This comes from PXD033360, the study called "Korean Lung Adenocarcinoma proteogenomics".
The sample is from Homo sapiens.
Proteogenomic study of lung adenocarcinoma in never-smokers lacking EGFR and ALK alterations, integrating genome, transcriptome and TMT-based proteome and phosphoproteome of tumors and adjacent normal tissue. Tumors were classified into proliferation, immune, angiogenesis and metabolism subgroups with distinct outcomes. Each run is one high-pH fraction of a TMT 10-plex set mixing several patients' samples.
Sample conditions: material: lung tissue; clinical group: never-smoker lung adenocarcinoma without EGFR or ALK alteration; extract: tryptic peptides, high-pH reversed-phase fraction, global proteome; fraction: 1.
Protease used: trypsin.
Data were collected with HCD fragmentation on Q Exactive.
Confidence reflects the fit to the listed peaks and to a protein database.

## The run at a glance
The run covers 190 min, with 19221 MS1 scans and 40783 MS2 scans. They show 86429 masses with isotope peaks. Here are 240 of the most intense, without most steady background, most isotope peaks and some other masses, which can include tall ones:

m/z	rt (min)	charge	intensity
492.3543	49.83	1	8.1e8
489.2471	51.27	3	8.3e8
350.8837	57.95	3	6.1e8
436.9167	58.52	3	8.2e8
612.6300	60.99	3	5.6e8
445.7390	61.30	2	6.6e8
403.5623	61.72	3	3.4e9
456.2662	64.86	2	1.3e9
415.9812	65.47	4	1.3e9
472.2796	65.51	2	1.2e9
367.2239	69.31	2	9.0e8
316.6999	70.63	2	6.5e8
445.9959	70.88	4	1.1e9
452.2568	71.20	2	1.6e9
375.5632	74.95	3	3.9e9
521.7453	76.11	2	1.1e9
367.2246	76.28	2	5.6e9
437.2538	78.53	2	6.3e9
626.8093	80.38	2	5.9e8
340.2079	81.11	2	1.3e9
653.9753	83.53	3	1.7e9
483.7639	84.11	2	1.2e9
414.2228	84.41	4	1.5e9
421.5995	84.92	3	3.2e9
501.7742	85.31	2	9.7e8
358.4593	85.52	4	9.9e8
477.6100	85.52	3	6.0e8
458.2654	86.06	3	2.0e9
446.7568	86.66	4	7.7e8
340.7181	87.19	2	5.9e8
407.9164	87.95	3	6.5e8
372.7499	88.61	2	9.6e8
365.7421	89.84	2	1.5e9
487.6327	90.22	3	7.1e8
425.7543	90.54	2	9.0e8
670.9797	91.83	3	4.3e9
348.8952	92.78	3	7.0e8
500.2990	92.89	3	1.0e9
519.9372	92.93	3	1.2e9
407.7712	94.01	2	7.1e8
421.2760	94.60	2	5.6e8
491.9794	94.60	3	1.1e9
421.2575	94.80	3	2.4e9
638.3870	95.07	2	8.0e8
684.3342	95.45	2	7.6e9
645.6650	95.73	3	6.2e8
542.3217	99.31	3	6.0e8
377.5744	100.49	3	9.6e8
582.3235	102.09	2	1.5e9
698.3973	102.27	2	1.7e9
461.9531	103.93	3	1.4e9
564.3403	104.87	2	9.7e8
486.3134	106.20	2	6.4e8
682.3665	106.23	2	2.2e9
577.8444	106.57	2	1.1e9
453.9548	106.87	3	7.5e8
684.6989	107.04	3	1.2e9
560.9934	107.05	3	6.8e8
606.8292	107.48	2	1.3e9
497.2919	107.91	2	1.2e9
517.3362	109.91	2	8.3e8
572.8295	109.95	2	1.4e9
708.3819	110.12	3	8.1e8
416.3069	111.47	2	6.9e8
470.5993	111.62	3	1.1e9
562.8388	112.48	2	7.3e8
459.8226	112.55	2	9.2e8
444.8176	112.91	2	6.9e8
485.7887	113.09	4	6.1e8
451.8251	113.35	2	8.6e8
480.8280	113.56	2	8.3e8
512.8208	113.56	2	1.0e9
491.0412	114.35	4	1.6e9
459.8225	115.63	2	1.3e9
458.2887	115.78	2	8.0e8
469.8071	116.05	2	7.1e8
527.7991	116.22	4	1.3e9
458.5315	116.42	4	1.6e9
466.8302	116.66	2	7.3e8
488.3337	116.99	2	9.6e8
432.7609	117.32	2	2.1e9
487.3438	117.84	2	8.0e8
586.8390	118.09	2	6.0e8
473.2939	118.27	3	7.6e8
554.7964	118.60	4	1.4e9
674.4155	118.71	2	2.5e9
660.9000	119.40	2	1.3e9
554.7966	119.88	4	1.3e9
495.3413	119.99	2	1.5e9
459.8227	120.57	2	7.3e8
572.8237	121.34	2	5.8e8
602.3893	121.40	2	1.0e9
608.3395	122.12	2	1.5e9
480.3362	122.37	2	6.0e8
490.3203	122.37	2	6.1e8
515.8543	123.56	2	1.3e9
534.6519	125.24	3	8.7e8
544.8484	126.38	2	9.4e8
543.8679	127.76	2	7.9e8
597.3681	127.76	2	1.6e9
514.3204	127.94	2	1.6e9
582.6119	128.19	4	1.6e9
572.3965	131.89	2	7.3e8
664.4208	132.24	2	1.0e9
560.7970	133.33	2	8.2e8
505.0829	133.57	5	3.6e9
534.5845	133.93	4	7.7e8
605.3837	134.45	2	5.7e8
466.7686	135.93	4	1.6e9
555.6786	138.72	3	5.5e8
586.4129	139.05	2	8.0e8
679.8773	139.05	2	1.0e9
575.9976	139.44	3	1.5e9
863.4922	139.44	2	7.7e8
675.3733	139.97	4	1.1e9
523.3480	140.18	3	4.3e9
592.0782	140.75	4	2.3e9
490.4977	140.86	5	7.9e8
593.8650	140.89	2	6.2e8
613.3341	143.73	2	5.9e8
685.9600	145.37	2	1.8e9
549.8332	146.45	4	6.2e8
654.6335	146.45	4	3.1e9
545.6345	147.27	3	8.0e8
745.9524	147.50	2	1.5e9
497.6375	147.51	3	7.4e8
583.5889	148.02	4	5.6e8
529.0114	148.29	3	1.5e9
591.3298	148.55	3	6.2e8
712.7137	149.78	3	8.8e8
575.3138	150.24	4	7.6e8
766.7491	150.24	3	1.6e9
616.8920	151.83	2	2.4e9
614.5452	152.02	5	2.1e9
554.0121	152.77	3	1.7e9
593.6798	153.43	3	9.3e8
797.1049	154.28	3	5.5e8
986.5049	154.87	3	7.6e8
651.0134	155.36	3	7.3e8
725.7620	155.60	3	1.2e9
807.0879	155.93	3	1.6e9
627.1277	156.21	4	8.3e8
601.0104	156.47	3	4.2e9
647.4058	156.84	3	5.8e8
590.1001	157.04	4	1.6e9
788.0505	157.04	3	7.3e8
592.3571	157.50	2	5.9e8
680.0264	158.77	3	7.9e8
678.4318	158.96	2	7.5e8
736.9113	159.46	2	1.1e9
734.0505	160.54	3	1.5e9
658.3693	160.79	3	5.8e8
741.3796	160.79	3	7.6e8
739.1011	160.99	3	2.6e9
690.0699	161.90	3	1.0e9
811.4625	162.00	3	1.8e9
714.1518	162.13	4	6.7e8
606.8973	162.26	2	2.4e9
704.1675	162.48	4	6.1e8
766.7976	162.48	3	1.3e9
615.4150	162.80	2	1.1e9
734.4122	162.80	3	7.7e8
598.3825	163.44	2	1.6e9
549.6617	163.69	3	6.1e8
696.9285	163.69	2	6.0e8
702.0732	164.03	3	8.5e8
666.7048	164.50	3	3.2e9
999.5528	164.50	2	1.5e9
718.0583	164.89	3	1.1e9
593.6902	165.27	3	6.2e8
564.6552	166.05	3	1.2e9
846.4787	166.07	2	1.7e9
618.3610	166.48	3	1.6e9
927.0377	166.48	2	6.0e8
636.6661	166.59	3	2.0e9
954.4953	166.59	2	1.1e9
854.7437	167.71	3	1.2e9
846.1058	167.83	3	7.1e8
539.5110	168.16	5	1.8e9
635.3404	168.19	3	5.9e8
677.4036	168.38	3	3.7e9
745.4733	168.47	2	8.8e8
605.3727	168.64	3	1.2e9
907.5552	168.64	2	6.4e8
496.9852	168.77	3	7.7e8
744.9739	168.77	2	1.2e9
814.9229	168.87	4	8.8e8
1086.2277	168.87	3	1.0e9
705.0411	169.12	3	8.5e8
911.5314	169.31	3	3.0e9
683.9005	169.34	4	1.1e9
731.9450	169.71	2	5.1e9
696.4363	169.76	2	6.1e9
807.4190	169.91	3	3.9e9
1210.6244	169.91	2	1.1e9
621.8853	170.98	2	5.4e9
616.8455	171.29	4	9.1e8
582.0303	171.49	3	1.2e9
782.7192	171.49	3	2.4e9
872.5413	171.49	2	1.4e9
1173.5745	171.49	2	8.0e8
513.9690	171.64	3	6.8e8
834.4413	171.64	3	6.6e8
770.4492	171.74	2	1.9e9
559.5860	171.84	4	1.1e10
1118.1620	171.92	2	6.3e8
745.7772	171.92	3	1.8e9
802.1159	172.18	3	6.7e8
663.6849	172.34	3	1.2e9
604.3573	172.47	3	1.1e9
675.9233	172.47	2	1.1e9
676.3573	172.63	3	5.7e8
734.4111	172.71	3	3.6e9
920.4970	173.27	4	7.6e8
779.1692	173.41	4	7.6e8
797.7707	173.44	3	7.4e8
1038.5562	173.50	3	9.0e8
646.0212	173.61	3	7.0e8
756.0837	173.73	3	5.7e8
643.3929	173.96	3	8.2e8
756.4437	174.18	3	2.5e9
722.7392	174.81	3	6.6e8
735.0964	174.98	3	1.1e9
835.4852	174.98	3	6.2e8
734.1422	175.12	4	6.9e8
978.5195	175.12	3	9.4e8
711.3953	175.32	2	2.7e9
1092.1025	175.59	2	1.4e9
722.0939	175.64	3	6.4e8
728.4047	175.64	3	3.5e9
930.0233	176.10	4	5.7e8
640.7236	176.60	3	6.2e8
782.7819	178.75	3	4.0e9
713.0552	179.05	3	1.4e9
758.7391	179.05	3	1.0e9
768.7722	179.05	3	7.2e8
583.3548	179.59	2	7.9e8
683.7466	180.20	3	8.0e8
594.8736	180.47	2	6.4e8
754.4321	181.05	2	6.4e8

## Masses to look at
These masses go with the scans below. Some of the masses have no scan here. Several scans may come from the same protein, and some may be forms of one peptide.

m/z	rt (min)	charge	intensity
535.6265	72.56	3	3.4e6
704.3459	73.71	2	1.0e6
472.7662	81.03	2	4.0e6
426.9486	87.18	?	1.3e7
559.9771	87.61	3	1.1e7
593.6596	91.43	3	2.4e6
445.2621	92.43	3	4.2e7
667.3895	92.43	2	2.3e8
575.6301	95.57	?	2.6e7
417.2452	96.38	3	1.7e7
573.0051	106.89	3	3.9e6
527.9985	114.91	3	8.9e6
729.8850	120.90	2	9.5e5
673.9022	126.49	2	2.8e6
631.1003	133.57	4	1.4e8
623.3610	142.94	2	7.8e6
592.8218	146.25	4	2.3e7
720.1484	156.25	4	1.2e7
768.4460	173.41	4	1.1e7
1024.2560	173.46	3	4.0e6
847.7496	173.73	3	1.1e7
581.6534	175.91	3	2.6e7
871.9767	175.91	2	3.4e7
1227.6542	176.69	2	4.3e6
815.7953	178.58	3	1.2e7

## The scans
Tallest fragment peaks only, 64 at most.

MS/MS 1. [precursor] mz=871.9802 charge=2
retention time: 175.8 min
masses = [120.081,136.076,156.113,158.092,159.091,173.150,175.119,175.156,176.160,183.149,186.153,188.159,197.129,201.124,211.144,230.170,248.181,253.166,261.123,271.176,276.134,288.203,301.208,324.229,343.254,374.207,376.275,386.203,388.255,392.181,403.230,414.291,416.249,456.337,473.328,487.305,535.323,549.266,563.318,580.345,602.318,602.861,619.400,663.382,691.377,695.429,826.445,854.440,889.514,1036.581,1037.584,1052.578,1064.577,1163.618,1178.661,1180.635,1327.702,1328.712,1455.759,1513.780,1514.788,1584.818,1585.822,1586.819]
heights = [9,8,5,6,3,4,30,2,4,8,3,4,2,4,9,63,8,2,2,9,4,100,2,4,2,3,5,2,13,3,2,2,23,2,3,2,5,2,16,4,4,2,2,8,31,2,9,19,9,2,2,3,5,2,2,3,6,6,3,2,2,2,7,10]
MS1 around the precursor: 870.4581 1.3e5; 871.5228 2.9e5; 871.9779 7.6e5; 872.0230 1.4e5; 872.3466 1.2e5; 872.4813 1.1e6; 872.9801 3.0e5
Explained peaks: 288.203 [y2] | 230.170 [intact tag] | 691.377 [b3] | 175.119 [y1] | 416.249 [b1] | 854.440 [b4] | 563.318 [b2] | 388.255 [a1] | 889.514 [y7] | 826.445 [a4] | 271.176 [y2-NH3] | 120.081 [immonium F] | 211.144 [internal PI] | 136.076 [immonium Y] | 663.382 [a3] | 183.149 [internal PI-CO] | 1328.712 [y10 13C] | 1327.702 [y10] | 158.092 [y1-NH3] | 1064.577 [b6] | 535.323 [a2] | 324.229 [internal PII] | 276.134 [internal FQ] | 602.318 [internal PIIYD] | 159.091 [immonium W] | 392.181 [internal IYD] | 1052.578 [y8] | 1180.635 [y9] | 374.207 [internal YPI] | 1455.759 [b9] | 386.203 [y3-NH3] | 1037.584 [a6 13C] | 1163.618 [y9-NH3] | 1036.581 [a6] | 549.266 [y4-NH3] | 261.123 [internal YP] | 403.230 [y3]
Putative peptide: [TMT6plex]-WFQYPIIYDIR (confidence 0.99)

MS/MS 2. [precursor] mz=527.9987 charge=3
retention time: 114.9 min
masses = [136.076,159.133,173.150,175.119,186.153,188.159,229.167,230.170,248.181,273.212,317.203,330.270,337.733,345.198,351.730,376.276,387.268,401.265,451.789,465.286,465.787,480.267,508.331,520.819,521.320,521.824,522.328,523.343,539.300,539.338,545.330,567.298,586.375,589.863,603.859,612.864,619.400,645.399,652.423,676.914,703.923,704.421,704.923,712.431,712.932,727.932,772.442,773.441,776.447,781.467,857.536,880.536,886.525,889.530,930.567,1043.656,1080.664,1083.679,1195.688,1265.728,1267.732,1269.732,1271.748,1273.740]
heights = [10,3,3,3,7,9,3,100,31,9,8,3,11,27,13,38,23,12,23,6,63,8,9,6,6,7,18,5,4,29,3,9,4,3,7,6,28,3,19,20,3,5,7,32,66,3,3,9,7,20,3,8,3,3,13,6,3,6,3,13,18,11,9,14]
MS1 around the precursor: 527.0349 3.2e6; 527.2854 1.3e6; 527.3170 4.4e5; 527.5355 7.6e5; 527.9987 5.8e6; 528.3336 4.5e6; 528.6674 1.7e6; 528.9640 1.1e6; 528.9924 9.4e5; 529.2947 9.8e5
Explained peaks: 230.170 [intact tag] | 465.787 [b4^2+] | 376.276 [y1] | 539.338 [y2] | 619.400 [y6^2+] | 345.198 [b1] | 781.467 [y4] | 652.423 [y3] | 522.328 [b5^2+] | 930.567 [b4] | 351.730 [b2^2+] | 401.265 [b3^2+] | 136.076 [immonium Y] | 880.536 [y5] | 317.203 [a1] | 603.859 [b6^2+] | 1043.656 [b5] | 586.375 [internal K[TMT6plex]VE]
Putative peptide: [TMT6plex]-DK[TMT6plex]VEIYK[TMT6plex] (confidence 0.99)

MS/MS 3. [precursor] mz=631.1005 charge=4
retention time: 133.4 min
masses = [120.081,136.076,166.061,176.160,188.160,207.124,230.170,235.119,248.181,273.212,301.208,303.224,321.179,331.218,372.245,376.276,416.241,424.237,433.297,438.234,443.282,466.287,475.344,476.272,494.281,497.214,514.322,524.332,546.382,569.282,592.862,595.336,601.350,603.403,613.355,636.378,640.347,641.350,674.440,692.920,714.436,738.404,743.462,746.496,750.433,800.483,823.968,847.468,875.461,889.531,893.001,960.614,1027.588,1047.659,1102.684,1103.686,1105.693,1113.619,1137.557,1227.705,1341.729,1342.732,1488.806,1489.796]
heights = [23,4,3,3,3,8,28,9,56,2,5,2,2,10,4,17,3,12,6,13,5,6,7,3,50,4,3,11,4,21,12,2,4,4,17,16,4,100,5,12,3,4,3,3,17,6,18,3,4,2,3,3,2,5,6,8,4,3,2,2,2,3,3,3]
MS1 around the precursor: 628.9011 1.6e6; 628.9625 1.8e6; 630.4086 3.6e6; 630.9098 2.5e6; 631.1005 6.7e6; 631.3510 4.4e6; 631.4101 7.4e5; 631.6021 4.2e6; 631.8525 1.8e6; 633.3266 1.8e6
Explained peaks: no assignments
Putative peptide: no confident match

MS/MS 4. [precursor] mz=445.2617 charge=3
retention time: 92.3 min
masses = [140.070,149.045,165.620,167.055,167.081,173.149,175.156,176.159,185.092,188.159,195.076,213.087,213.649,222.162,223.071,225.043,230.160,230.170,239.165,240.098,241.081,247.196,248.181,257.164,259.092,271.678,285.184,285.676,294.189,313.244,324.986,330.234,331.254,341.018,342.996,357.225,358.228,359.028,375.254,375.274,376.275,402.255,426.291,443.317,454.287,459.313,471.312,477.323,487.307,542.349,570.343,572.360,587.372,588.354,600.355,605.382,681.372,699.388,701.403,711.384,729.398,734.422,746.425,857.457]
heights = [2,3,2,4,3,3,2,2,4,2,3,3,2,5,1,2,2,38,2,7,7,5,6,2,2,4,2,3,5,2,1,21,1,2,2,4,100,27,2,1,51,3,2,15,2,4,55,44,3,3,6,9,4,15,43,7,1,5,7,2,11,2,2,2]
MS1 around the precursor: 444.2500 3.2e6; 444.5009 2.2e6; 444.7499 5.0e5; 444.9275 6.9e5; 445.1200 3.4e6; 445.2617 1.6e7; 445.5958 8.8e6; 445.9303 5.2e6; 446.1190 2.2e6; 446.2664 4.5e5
Explained peaks: 358.228 [b1] | 471.312 [b2] | 376.275 [y1] | 477.323 [y2] | 600.355 [b3] | 230.170 [intact tag] | 330.234 [a1] | 443.317 [a2] | 588.354 [y3-NH3] | 729.398 [b4] | 572.360 [a3] | 241.081 [internal EE-H2O] | 605.382 [y3] | 701.403 [a4] | 294.189 [y3-H2O^2+] | 587.372 [y3-H2O] | 459.313 [y2-H2O] | 454.287 [b2-NH3] | 230.160 [y2-H2O^2+] | 734.422 [y4] | 239.165 [y2^2+] | 259.092 [internal EE] | 857.457 [b5] | 711.384 [b4-H2O]
Putative peptide: [TMT6plex]-QIEEQTK[TMT6plex] (confidence 0.99)

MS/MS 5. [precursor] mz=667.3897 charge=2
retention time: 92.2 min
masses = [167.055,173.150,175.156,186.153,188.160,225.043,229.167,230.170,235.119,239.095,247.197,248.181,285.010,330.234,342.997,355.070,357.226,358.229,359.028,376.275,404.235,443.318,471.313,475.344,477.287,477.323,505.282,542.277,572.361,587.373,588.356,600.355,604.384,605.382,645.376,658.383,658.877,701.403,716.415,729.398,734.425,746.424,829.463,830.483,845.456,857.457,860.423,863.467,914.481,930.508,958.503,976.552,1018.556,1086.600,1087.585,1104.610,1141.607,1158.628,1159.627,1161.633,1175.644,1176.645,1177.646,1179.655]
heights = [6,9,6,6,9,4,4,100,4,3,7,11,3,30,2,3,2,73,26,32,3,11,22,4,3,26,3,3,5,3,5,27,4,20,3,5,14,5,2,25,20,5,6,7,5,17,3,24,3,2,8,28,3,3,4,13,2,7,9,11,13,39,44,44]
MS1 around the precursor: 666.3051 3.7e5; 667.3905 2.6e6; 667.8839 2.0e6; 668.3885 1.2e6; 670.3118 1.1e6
The same neutral mass as scan 4, at another charge and at about the same time. The peaks in common include that scan's b2, b3, b4, b5, y1, y2, y3 and y4.
Explained peaks: 230.170 [intact tag] | 358.229 [b1] | 376.275 [y1] | 330.234 [a1] | 976.552 [y6] | 600.355 [b3] | 477.323 [y2] | 729.398 [b4] | 863.467 [y5] | 471.313 [b2] | 734.425 [y4] | 605.382 [y3] | 857.457 [b5] | 658.877 [parent-NH3^2+] | 443.318 [a2] | 958.503 [b6] | 829.463 [a5] | 845.456 [y5-H2O] | 701.403 [a4] | 572.361 [a3] | 658.383 [parent-H2O^2+] | 588.356 [y3-NH3] | 587.373 [y3-H2O] | 930.508 [a6] | 716.415 [y4-H2O]
Putative peptide: [TMT6plex]-QIEEQTK[TMT6plex] (confidence 0.99)
Another precursor seems to contribute: [TMT6plex]-SSTPEEVK[TMT6plex] (2+, m/z 667.88): 404.235 [b2] | 475.344 [y2] | 505.282 [b3] | 604.384 [y3] | 830.483 [y5] | 860.423 [b6] | 1018.556 [y7]

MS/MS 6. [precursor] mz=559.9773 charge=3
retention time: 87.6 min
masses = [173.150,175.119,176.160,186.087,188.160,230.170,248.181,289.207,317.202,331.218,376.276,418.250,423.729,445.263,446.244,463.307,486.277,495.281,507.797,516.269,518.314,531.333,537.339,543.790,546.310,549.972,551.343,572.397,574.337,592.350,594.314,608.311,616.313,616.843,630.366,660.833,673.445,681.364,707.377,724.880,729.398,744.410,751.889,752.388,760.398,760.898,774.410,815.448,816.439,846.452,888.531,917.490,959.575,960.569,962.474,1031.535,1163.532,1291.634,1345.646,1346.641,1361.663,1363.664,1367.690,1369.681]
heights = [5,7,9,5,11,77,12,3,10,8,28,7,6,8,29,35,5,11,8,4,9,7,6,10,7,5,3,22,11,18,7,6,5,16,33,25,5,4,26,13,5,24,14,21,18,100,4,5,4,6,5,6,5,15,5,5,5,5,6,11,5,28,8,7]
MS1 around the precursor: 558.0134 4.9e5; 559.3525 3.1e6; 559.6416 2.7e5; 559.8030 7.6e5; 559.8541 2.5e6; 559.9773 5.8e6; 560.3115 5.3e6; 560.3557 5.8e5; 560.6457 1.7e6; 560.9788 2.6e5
Explained peaks: 230.170 [intact tag] | 463.307 [y2] | 630.366 [b4] | 446.244 [b2] | 376.276 [y1] | 707.377 [y4] | 744.410 [b5] | 592.350 [y3] | 616.843 [y9^2+] | 574.337 [y3-H2O] | 543.790 [b8^2+] | 317.202 [b1] | 418.250 [a2] | 531.333 [a3] | 608.311 [b9^2+] | 917.490 [y6-NH3] | 846.452 [y5-NH3] | 423.729 [y5-NH3^2+] | 486.277 [b7^2+] | 815.448 [b6] | 1031.535 [y7-NH3] | 516.269 [y7-NH3^2+] | 681.364 [y10^2+] | 289.207 [a1]
Putative peptide: [TMT6plex]-SELANARDESK[TMT6plex] (confidence 0.99)

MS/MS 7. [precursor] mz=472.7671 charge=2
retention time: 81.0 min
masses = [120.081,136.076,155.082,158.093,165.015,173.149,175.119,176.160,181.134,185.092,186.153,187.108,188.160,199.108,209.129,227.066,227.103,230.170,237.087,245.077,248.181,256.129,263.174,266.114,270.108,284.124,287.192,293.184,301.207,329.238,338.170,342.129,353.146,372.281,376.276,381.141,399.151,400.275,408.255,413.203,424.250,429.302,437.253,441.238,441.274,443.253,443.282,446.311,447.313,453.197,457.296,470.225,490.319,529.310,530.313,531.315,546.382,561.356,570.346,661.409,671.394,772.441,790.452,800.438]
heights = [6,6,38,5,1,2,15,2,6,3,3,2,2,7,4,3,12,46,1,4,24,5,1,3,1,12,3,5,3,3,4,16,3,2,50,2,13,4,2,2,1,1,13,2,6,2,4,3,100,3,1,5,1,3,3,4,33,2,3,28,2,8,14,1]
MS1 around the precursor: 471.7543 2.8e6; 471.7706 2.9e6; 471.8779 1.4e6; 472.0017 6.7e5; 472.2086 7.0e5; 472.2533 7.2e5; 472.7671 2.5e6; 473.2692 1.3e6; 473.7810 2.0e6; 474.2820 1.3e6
Explained peaks: 447.313 [y2] | 376.276 [y1] | 230.170 [intact tag] | 155.082 [b2] | 546.382 [y3] | 661.409 [y4] | 342.129 [internal PED] | 790.452 [y5] | 399.151 [b4] | 284.124 [b3] | 227.103 [internal PE] | 772.441 [y5-H2O] | 199.108 [internal PE-CO] | 256.129 [a3] | 245.077 [internal ED] | 266.114 [b3-H2O] | 227.066 [internal ED-H2O] | 381.141 [b4-H2O] | 429.302 [y2-H2O]
Putative peptide: GPEDVAK[TMT6plex] (confidence 0.98)

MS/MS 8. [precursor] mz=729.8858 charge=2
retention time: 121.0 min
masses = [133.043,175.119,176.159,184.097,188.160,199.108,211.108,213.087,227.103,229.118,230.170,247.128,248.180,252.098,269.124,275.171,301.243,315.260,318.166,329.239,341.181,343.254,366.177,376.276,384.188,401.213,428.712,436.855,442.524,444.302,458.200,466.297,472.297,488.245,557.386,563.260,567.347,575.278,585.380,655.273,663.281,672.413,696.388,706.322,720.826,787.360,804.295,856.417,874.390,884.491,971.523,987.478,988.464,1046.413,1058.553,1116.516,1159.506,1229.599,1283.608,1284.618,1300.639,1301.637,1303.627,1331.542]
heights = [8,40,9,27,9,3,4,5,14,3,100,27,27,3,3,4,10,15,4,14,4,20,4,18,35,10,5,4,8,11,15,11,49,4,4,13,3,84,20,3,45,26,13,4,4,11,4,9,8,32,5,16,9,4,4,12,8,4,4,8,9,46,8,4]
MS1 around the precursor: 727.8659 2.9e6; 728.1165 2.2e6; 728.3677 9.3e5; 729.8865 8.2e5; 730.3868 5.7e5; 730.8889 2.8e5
Explained peaks: 230.170 [intact tag] | 575.278 [y5] | 472.297 [b2] | 175.119 [y1] | 384.188 [y3-NH3] | 884.491 [b6] | 672.413 [b4] | 585.380 [b3] | 343.254 [b1] | 987.478 [y9] | 315.260 [a1] | 227.103 [internal PE] | 1116.516 [y10] | 444.302 [a2] | 787.360 [y7] | 401.213 [y3] | 874.390 [y8] | 213.087 [internal PD] | 971.523 [b7] | 1058.553 [b8] | 557.386 [a3] | 488.245 [y4] | 199.108 [internal PE-CO]
Putative peptide: [TMT6plex]-LEISPDSSPER (confidence 0.99)

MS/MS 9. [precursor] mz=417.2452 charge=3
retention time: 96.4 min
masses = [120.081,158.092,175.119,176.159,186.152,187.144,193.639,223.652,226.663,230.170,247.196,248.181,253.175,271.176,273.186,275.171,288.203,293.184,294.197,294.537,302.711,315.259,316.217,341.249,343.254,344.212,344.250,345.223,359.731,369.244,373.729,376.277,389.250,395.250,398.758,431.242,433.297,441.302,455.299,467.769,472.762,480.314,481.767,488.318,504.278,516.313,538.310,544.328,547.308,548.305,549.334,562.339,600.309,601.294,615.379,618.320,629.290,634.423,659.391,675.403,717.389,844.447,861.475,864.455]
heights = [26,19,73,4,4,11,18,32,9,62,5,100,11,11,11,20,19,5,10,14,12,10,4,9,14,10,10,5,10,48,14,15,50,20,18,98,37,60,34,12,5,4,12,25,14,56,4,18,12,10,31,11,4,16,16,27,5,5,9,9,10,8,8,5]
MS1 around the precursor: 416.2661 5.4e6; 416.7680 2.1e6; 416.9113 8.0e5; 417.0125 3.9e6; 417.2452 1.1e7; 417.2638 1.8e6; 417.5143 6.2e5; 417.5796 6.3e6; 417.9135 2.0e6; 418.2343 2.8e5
Explained peaks: 431.242 [b5^2+] | 175.119 [y1] | 230.170 [intact tag] | 516.313 [b2-NH3] | 389.250 [y3] | 618.320 [y5] | 120.081 [immonium F] | 288.203 [y2] | 158.092 [y1-NH3] | 193.639 [b1^2+] | 615.379 [b3-NH3] | 601.294 [y5-NH3] | 504.278 [y4] | 373.729 [b4^2+] | 481.767 [b6^2+] | 271.176 [y2-NH3] | 717.389 [y6] | 861.475 [b5] | 844.447 [b5-NH3] | 864.455 [y7] | 472.762 [b6-H2O^2+] | 600.309 [y5-H2O] | 538.310 [b7^2+]
Putative peptide: [TMT6plex]-RFVNDTLR (confidence 0.99)

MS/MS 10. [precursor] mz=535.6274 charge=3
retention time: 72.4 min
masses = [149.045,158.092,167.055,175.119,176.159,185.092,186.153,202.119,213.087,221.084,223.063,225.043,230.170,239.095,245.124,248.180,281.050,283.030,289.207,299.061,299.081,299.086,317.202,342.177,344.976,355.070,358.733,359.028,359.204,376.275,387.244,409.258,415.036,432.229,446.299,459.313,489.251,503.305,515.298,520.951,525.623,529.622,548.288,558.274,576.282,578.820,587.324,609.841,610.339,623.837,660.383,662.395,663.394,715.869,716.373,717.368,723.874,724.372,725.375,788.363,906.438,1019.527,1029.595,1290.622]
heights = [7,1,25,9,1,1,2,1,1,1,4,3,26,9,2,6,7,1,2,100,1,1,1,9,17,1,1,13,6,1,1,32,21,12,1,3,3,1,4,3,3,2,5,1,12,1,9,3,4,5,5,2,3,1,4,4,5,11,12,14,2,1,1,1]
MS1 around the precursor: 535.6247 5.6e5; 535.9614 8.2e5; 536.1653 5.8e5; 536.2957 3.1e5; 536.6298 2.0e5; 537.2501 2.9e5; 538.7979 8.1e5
Explained peaks: 409.258 [y5^2+] | 230.170 [intact tag] | 788.363 [b6] | 432.229 [b2] | 576.282 [b4] | 587.324 [y9^2+] | 342.177 [y3-NH3] | 175.119 [y1] | 359.204 [y3] | 623.837 [b8^2+] | 548.288 [a4] | 515.298 [y7^2+] | 489.251 [b3] | 245.124 [y2-NH3] | 529.622 [parent-H2O^3+] | 289.207 [a1] | 1029.595 [y7] | 317.202 [b1] | 158.092 [y1-NH3] | 358.733 [y4^2+] | 558.274 [b4-H2O]
Putative peptide: [TMT6plex]-SDGSPDTK[TMT6plex]PSR (confidence 0.99)

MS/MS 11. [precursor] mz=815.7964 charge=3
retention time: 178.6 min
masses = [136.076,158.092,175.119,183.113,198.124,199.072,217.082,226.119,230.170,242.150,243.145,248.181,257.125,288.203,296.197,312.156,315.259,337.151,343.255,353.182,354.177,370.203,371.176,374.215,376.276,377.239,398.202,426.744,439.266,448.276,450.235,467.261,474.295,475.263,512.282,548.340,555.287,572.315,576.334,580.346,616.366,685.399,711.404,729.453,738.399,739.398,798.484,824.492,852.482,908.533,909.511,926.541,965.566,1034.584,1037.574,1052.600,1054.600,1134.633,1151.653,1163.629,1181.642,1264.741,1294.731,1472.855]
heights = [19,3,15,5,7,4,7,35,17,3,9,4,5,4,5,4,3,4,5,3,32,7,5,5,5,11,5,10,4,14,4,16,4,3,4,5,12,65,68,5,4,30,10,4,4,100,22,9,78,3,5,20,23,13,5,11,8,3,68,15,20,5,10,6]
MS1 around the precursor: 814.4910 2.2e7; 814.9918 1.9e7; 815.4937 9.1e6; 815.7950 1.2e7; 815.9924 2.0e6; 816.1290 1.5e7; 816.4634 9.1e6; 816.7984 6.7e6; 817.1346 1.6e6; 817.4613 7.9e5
Explained peaks: 739.398 [b4] | 852.482 [b5] | 576.334 [b3] | 1151.653 [y10] | 572.315 [y5] | 226.119 [internal PQ] | 354.177 [internal PQQ] | 685.399 [y6] | 965.566 [b6] | 798.484 [y7] | 1181.642 [b8] | 926.541 [y8] | 136.076 [immonium Y] | 230.170 [intact tag] | 467.261 [internal LPQQ] | 175.119 [y1] | 1163.629 [b8-H2O] | 448.276 [b2] | 1034.584 [b7-H2O] | 555.287 [y5-NH3] | 377.239 [b1] | 1052.600 [b7] | 711.404 [a4] | 1294.731 [b9] | 824.492 [a5] | 1054.600 [y9] | 217.082 [internal SE] | 198.124 [internal PQ-CO] | 909.511 [y8-NH3] | 398.202 [internal PTAQ] | 548.340 [a3] | 580.346 [internal PQQIL] | 1037.574 [y9-NH3] | 1264.741 [y11] | 257.125 [internal QQ] | 374.215 [y3] | 199.072 [internal SE-H2O] | 242.150 [internal QI] | 475.263 [y4] | 908.533 [y8-H2O] | 1134.633 [y10-NH3] | 158.092 [y1-NH3]
Putative peptide: [TMT6plex]-FAQYLISELPQQILPTAQR (confidence 0.99)

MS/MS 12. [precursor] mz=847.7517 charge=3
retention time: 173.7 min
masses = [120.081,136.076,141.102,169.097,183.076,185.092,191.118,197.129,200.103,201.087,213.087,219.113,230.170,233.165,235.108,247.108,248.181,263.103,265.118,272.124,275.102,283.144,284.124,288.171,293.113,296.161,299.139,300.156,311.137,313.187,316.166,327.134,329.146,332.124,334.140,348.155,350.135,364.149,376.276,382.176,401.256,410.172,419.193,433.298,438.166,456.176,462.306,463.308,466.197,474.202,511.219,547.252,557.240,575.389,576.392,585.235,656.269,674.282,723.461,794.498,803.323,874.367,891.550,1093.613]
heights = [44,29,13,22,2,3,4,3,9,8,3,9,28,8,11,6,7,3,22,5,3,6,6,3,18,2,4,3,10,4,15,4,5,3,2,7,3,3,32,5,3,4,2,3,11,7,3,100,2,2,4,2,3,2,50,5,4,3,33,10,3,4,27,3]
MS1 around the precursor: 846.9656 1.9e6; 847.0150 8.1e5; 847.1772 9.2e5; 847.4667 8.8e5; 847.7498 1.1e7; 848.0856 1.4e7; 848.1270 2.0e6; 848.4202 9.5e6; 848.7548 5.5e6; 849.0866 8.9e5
Explained peaks: 463.308 [y2] | 576.392 [y3] | 120.081 [immonium F] | 723.461 [y4] | 376.276 [y1] | 136.076 [immonium Y] | 230.170 [intact tag] | 891.550 [y6] | 169.097 [internal PA] | 265.118 [a2] | 293.113 [b2] | 316.166 [internal PAF] | 141.102 [internal PA-CO] | 438.166 [b3-H2O] | 235.108 [internal FS] | 794.498 [y5] | 311.137 [internal YF] | 219.113 [internal FA] | 200.103 [internal AQ] | 201.087 [internal AE] | 348.155 [internal FAE] | 456.176 [b3] | 284.124 [internal DPA] | 283.144 [internal YF-CO] | 585.235 [b4-H2O] | 329.146 [internal EAQ] | 382.176 [internal YFA] | 272.124 [internal AEA] | 327.134 [internal YY] | 656.269 [b5-H2O] | 191.118 [internal FA-CO] | 511.219 [internal YFAE] | 313.187 [internal AQI] | 874.367 [b7] | 299.139 [internal YY-CO] | 803.323 [b6] | 332.124 [internal DFS-H2O] | 275.102 [b2-H2O] | 674.282 [b5] | 263.103 [internal DF] | 185.092 [internal DP-CO] | 300.156 [internal IAD] | 213.087 [internal DP] | 350.135 [internal DFS] | 1093.613 [y8] | 183.076 [internal AE-H2O] | 474.202 [internal YYF] | 419.193 [internal FAEA] | 334.140 [internal ADF]
Putative peptide: EYYFAEAQIADFSDPAFISK[TMT6plex] (confidence 0.99)

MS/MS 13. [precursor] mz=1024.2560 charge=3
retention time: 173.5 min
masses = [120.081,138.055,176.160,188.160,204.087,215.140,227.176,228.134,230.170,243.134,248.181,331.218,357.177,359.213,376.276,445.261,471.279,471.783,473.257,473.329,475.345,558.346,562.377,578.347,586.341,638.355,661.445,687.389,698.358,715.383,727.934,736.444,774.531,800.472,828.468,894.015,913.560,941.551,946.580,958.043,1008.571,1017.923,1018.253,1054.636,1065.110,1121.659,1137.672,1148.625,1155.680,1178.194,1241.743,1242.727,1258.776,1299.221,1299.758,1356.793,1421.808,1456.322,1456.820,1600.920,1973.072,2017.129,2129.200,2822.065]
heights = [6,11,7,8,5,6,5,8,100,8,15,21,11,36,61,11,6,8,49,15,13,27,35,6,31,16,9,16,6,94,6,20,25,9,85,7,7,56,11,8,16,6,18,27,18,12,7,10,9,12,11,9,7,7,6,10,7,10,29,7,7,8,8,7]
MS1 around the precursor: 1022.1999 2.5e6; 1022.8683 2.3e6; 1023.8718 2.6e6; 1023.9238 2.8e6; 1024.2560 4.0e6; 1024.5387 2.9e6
Explained peaks: 230.170 [intact tag] | 715.383 [b4] | 828.468 [b5] | 376.276 [y1] | 941.551 [b6] | 473.257 [b2] | 359.213 [b1] | 562.377 [y3] | 586.341 [b3] | 558.346 [a3] | 1054.636 [b7] | 774.531 [y5] | 331.218 [a1] | 736.444 [y12^2+] | 1065.110 [y18^2+] | 1018.253 [parent-NH3^3+] | 687.389 [a4] | 1008.571 [y17^2+] | 475.345 [y2] | 1121.659 [y19^2+] | 1178.194 [y20^2+] | 946.580 [y7] | 357.177 [internal NLE] | 1241.743 [y10-NH3] | 445.261 [a2] | 1148.625 [b19^2+] | 1155.680 [b8] | 1242.727 [y21^2+] | 800.472 [a5] | 661.445 [y4] | 2129.200 [y18] | 243.134 [internal LE] | 958.043 [y16^2+] | 228.134 [internal NL] | 913.560 [a6] | 894.015 [y15^2+] | 1600.920 [y13] | 1137.672 [b8-H2O] | 1258.776 [y10] | 727.934 [y12-NH3^2+] | 698.358 [b4-NH3] | 1017.923 [parent-H2O^3+] | 215.140 [internal LT] | 227.176 [internal LI]
Putative peptide: [TMT6plex]-ENLELILTQSVENVGVRGDLVSVK[TMT6plex] picked at isotope +1 (confidence 0.99)

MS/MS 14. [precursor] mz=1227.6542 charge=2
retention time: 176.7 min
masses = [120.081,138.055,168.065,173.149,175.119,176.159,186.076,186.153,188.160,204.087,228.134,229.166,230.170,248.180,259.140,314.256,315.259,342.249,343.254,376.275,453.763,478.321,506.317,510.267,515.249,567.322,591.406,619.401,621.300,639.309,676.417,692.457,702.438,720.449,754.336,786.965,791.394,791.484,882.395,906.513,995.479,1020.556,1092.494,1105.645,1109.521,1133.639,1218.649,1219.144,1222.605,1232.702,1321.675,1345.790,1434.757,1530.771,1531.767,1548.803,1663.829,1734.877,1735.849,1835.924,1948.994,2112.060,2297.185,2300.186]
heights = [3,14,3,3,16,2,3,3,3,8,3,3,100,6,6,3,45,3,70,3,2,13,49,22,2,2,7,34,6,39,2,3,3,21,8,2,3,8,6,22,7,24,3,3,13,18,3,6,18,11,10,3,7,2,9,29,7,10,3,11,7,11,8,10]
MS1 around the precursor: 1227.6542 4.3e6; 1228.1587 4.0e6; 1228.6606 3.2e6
Explained peaks: 230.170 [intact tag] | 343.254 [b1] | 506.317 [b2] | 315.259 [a1] | 639.309 [y5] | 619.401 [b3] | 1548.803 [y13] | 1020.556 [b7] | 906.513 [b6] | 510.267 [y4] | 720.449 [b4] | 1133.639 [b8] | 1222.605 [y10] | 175.119 [y1] | 478.321 [a2] | 1109.521 [y9] | 1232.702 [b9] | 1835.924 [y16] | 2112.060 [y18] | 1734.877 [y15] | 1321.675 [y11] | 1531.767 [y13-NH3] | 791.484 [b5] | 754.336 [y6] | 591.406 [a3] | 995.479 [y8] | 1434.757 [y12] | 1663.829 [y14] | 1948.994 [y17] | 882.395 [y7] | 621.300 [y5-H2O] | 1219.144 [parent-NH3^2+] | 259.140 [y2-NH3] | 702.438 [b4-H2O] | 1092.494 [y9-NH3] | 1218.649 [parent-H2O^2+] | 120.081 [immonium F] | 1345.790 [b10] | 228.134 [internal NL] | 1105.645 [a8] | 692.457 [a4]
Putative peptide: [TMT6plex]-IYLTADNLVLNLQDESFTR (confidence 0.99)

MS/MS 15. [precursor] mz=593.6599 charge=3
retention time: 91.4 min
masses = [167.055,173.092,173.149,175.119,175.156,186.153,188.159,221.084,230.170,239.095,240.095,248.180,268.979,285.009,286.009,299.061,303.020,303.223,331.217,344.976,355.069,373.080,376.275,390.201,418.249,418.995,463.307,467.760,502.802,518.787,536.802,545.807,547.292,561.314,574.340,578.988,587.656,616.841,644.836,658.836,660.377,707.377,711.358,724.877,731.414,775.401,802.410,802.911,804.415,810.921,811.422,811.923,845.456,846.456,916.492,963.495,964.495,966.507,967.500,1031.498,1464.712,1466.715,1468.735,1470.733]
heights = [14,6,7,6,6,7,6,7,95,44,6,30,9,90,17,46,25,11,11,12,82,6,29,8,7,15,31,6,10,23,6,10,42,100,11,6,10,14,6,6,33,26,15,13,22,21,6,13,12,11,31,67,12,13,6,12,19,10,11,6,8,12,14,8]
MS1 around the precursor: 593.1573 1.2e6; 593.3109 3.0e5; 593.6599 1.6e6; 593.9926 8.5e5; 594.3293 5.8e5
Compared with scan 6, this peptide measures about 101.05 Da heavier. Shared peaks include scan 6's y1, y2, y4 and y9^2+. Moved by the same mass: scan 6's b1 to 418.249 (b2 here), b2 to 547.292 (b3 here), b4 to 731.414 (b5 here), b5 to 845.456 (b6 here), b6 to 916.492 (b7 here).
Explained peaks: 230.170 [intact tag] | 547.292 [b3] | 660.377 [b4] | 463.307 [y2] | 376.275 [y1] | 707.377 [y4] | 731.414 [b5] | 616.841 [y9^2+] | 846.456 [y5-NH3] | 724.877 [y11^2+] | 845.456 [b6] | 574.340 [y3-H2O] | 303.223 [a1] | 331.217 [b1] | 587.656 [parent-H2O^3+] | 418.249 [b2] | 536.802 [b8^2+] | 467.760 [y6^2+] | 658.836 [b10^2+] | 916.492 [b7]
Putative peptide: [TMT6plex]-TSELANARDESK[TMT6plex] (confidence 0.99)

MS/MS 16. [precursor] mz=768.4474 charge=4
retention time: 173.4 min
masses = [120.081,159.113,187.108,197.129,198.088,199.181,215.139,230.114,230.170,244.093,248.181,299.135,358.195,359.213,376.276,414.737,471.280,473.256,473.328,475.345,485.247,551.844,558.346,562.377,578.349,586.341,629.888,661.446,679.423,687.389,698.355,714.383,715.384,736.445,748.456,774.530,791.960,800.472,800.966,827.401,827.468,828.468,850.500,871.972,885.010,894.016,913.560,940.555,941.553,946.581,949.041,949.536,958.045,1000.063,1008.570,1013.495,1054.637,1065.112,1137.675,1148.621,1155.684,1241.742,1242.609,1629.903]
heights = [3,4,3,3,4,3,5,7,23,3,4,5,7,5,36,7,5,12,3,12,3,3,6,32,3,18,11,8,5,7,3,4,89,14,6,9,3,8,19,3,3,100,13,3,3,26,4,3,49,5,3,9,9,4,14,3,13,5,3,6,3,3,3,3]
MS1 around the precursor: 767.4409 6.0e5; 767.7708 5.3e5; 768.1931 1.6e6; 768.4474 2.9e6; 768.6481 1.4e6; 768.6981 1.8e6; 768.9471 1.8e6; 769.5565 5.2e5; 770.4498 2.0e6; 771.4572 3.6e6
Explained peaks: 828.468 [b5] | 715.384 [b4] | 941.553 [b6] | 376.276 [y1] | 562.377 [y3] | 894.016 [y15^2+] | 230.170 [intact tag] | 800.966 [y13^2+] | 586.341 [b3] | 1008.570 [y17^2+] | 736.445 [y12^2+] | 850.500 [y14^2+] | 1054.637 [b7] | 473.256 [b2] | 475.345 [y2] | 629.888 [y10^2+] | 958.045 [y16^2+] | 949.536 [y16-NH3^2+] | 774.530 [y5] | 661.446 [y4] | 800.472 [a5] | 687.389 [a4] | 230.114 [internal TQ] | 1148.621 [b19^2+] | 558.346 [a3] | 1065.112 [y18^2+] | 679.423 [y11^2+] | 359.213 [b1] | 215.139 [internal LT] | 946.581 [y7] | 913.560 [a6] | 1000.063 [y17-NH3^2+] | 159.113 [internal SV-CO] | 551.844 [y8^2+] | 698.355 [b4-NH3] | 949.041 [y16-H2O^2+] | 197.129 [internal LT-H2O] | 1241.742 [y10-NH3] | 885.010 [y15-H2O^2+] | 244.093 [internal EN] | 1155.684 [b8] | 1137.675 [b8-H2O] | 791.960 [y13-H2O^2+] | 187.108 [internal SV]
Putative peptide: [TMT6plex]-ENLELILTQSVENVGVRGDLVSVK[TMT6plex] picked at isotope +1 (confidence 0.99)

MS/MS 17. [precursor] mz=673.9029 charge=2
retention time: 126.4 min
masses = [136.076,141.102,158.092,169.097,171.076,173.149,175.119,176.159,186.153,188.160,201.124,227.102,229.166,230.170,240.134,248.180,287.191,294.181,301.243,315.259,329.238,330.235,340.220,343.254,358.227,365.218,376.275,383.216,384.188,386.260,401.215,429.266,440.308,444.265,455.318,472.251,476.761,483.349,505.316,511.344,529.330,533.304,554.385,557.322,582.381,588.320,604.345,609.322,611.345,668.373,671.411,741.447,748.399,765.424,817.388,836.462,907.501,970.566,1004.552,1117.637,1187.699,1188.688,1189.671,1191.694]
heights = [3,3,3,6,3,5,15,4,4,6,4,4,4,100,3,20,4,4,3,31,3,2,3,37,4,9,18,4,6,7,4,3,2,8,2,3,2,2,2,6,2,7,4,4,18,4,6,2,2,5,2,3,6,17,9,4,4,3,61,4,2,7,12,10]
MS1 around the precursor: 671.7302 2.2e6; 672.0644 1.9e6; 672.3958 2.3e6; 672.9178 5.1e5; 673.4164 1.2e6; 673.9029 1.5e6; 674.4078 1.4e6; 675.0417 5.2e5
Explained peaks: 230.170 [intact tag] | 1004.552 [y10] | 343.254 [b1] | 315.259 [a1] | 582.381 [b4] | 765.424 [y7] | 175.119 [y1] | 365.218 [internal APPV] | 533.304 [internal PAAPPV] | 511.344 [b3] | 384.188 [y3-NH3] | 748.399 [y7-NH3] | 169.097 [internal PA] | 668.373 [y6] | 227.102 [internal PE] | 907.501 [y9] | 294.181 [internal PPV] | 383.216 [y7^2+] | 836.462 [y8] | 401.215 [y3] | 554.385 [a4] | 472.251 [y4] | 158.092 [y1-NH3] | 141.102 [internal PA-CO] | 240.134 [internal PAA] | 483.349 [a3] | 440.308 [b2]
Putative peptide: [TMT6plex]-LPAAPPVAPER (confidence 0.99)

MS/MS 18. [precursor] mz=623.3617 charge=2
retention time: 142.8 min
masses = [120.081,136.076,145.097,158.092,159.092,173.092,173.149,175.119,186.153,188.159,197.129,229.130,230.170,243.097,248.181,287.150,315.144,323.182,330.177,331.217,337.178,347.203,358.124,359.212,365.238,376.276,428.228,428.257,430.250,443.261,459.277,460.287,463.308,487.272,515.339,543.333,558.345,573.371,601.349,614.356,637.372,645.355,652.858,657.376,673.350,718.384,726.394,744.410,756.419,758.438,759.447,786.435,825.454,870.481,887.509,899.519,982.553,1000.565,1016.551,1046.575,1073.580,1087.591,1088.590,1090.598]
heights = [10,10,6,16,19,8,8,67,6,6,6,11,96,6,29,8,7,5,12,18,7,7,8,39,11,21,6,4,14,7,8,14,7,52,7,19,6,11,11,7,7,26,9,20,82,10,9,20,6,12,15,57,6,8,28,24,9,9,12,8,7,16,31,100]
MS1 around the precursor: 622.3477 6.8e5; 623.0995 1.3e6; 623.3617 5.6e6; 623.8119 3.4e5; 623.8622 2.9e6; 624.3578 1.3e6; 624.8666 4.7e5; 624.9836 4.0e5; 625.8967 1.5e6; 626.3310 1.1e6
Explained peaks: 230.170 [intact tag] | 673.350 [b3] | 175.119 [y1] | 786.435 [b4] | 487.272 [b2] | 359.212 [b1] | 887.509 [y7] | 645.355 [a3] | 899.519 [b5] | 159.092 [immonium W] | 331.217 [a1] | 158.092 [y1-NH3] | 759.447 [y6] | 460.287 [y4] | 758.438 [a4] | 330.177 [y3-NH3] | 573.371 [y5] | 229.130 [y2-NH3] | 1000.565 [b6] | 982.553 [b6-H2O] | 870.481 [y7-NH3] | 173.092 [internal TA] | 459.277 [a2] | 287.150 [internal QW-CO] | 315.144 [internal QW] | 614.356 [parent-H2O^2+] | 443.261 [y4-NH3] | 347.203 [y3] | 145.097 [internal TA-CO] | 428.228 [internal QWI]
Putative peptide: [TMT6plex]-EQWILTAR (confidence 0.99)

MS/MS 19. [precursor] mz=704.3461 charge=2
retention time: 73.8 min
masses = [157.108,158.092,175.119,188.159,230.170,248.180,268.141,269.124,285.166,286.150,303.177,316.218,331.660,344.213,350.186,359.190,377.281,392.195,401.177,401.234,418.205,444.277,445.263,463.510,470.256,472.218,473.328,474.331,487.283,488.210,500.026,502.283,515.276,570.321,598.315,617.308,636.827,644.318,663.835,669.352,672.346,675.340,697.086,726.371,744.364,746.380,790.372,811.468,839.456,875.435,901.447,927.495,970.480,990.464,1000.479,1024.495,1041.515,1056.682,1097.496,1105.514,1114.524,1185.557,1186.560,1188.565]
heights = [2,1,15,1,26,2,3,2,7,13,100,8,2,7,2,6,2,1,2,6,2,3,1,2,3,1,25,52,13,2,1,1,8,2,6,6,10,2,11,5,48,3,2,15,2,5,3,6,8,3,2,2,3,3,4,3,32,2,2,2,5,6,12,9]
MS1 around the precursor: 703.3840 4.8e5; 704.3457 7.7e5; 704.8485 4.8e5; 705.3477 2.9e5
Explained peaks: 303.177 [y2] | 672.346 [parent-CH4SO^2+] | 1041.515 [b9-CH4SO] | 230.170 [intact tag] | 726.371 [b6-CH4SO] | 175.119 [y1] | 286.150 [y2-NH3] | 487.283 [a3] | 839.456 [b7-CH4SO] | 515.276 [b3] | 316.218 [a1] | 344.213 [b1] | 285.166 [y2-H2O] | 598.315 [b4-CH4SO] | 401.234 [b2] | 746.380 [y7] | 669.352 [b5-CH4SO] | 1000.479 [y10-CH4SO] | 675.340 [y6] | 790.372 [b6] | 401.177 [y3-NH3] | 1105.514 [b9] | 157.108 [y1-H2O] | 488.210 [y4-NH3] | 418.205 [y3] | 158.092 [y1-NH3]
Putative peptide: [TMT6plex]-NGNM[Oxidation]AGISDQR (confidence 0.99)

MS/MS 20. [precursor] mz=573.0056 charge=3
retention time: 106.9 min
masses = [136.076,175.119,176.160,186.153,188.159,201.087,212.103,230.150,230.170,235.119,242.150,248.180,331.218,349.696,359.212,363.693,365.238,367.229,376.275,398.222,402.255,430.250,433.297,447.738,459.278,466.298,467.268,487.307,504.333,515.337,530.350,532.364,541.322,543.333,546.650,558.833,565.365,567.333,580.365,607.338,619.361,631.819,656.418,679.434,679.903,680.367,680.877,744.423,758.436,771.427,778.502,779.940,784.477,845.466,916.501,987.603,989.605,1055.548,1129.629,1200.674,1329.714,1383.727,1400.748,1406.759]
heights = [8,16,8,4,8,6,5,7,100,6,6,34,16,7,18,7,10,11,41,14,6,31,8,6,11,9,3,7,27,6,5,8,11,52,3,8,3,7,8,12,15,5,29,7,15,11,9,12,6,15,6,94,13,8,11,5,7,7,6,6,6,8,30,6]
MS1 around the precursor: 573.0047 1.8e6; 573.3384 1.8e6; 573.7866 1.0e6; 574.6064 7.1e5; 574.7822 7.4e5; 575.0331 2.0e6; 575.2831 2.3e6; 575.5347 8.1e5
Explained peaks: 230.170 [intact tag] | 543.333 [b3] | 376.275 [y1] | 430.250 [b2] | 656.418 [b4] | 504.333 [y2] | 359.212 [b1] | 331.218 [a1] | 619.361 [y3] | 679.903 [y10^2+] | 784.477 [b5] | 607.338 [b9^2+] | 916.501 [y6-NH3] | 845.466 [y5-NH3] | 487.307 [y2-NH3] | 567.333 [parent-NH3^3+] | 758.436 [y4-NH3] | 402.255 [a2] | 515.337 [a3] | 467.268 [y6^2+]
Putative peptide: [TMT6plex]-EALLQASRDQK[TMT6plex] (confidence 0.99)

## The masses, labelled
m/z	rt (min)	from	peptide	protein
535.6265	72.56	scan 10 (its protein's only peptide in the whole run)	[TMT6plex]-SDGSPDTK[TMT6plex]PSR	PRCC (rests on one peptide)
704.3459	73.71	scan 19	[TMT6plex]-NGNM[Oxidation]AGISDQR	SERPIND1
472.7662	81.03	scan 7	GPEDVAK[TMT6plex]	IARS1
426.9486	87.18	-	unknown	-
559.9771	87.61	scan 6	[TMT6plex]-SELANARDESK[TMT6plex]	MSN
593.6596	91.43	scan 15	[TMT6plex]-TSELANARDESK[TMT6plex]	MSN
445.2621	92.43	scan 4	[TMT6plex]-QIEEQTK[TMT6plex]	MSN
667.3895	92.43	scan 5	[TMT6plex]-QIEEQTK[TMT6plex]	MSN
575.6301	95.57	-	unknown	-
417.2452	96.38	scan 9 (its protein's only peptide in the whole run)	[TMT6plex]-RFVNDTLR	CWC15 (rests on one peptide)
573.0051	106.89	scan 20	[TMT6plex]-EALLQASRDQK[TMT6plex]	MSN
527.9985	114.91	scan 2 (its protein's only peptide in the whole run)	[TMT6plex]-DK[TMT6plex]VEIYK[TMT6plex]	EXOSC1 (rests on one peptide)
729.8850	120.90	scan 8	[TMT6plex]-LEISPDSSPER	PKP2
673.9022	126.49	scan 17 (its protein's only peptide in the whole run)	[TMT6plex]-LPAAPPVAPER	RTN4 (rests on one peptide)
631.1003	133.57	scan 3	unknown	-
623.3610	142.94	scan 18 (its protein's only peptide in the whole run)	[TMT6plex]-EQWILTAR	MST1 (or a close relative) (rests on one peptide)
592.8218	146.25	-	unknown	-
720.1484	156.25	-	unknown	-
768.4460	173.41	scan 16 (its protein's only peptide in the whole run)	[TMT6plex]-ENLELILTQSVENVGVRGDLVSVK[TMT6plex] picked at isotope +1	MRPL9 (rests on one peptide)
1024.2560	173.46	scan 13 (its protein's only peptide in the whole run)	[TMT6plex]-ENLELILTQSVENVGVRGDLVSVK[TMT6plex] picked at isotope +1	MRPL9 (rests on one peptide)
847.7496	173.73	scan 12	EYYFAEAQIADFSDPAFISK[TMT6plex]	SERPIND1
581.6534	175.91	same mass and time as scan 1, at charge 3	[TMT6plex]-WFQYPIIYDIR	PHB2
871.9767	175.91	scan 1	[TMT6plex]-WFQYPIIYDIR	PHB2
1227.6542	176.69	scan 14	[TMT6plex]-IYLTADNLVLNLQDESFTR	PHB2
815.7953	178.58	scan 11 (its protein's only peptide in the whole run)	[TMT6plex]-FAQYLISELPQQILPTAQR	ZSWIM8 (rests on one peptide)

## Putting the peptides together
- Scans 1 and 14: 2 peptides of Prohibitin-2 (PHB2, Q99623). These scans cover residues 74-84 and 271-289 of its 299 residues.
- Scans 4, 5, 6, 15 and 20: 4 peptides of Moesin (MSN, P26038). These scans cover residues 353-359, 401-411 and 526-537 of its 577 residues.
- Scans 12 and 19: 2 peptides of Heparin cofactor 2 (SERPIND1, P05546). These scans cover residues 242-261 and 421-431 of its 499 residues.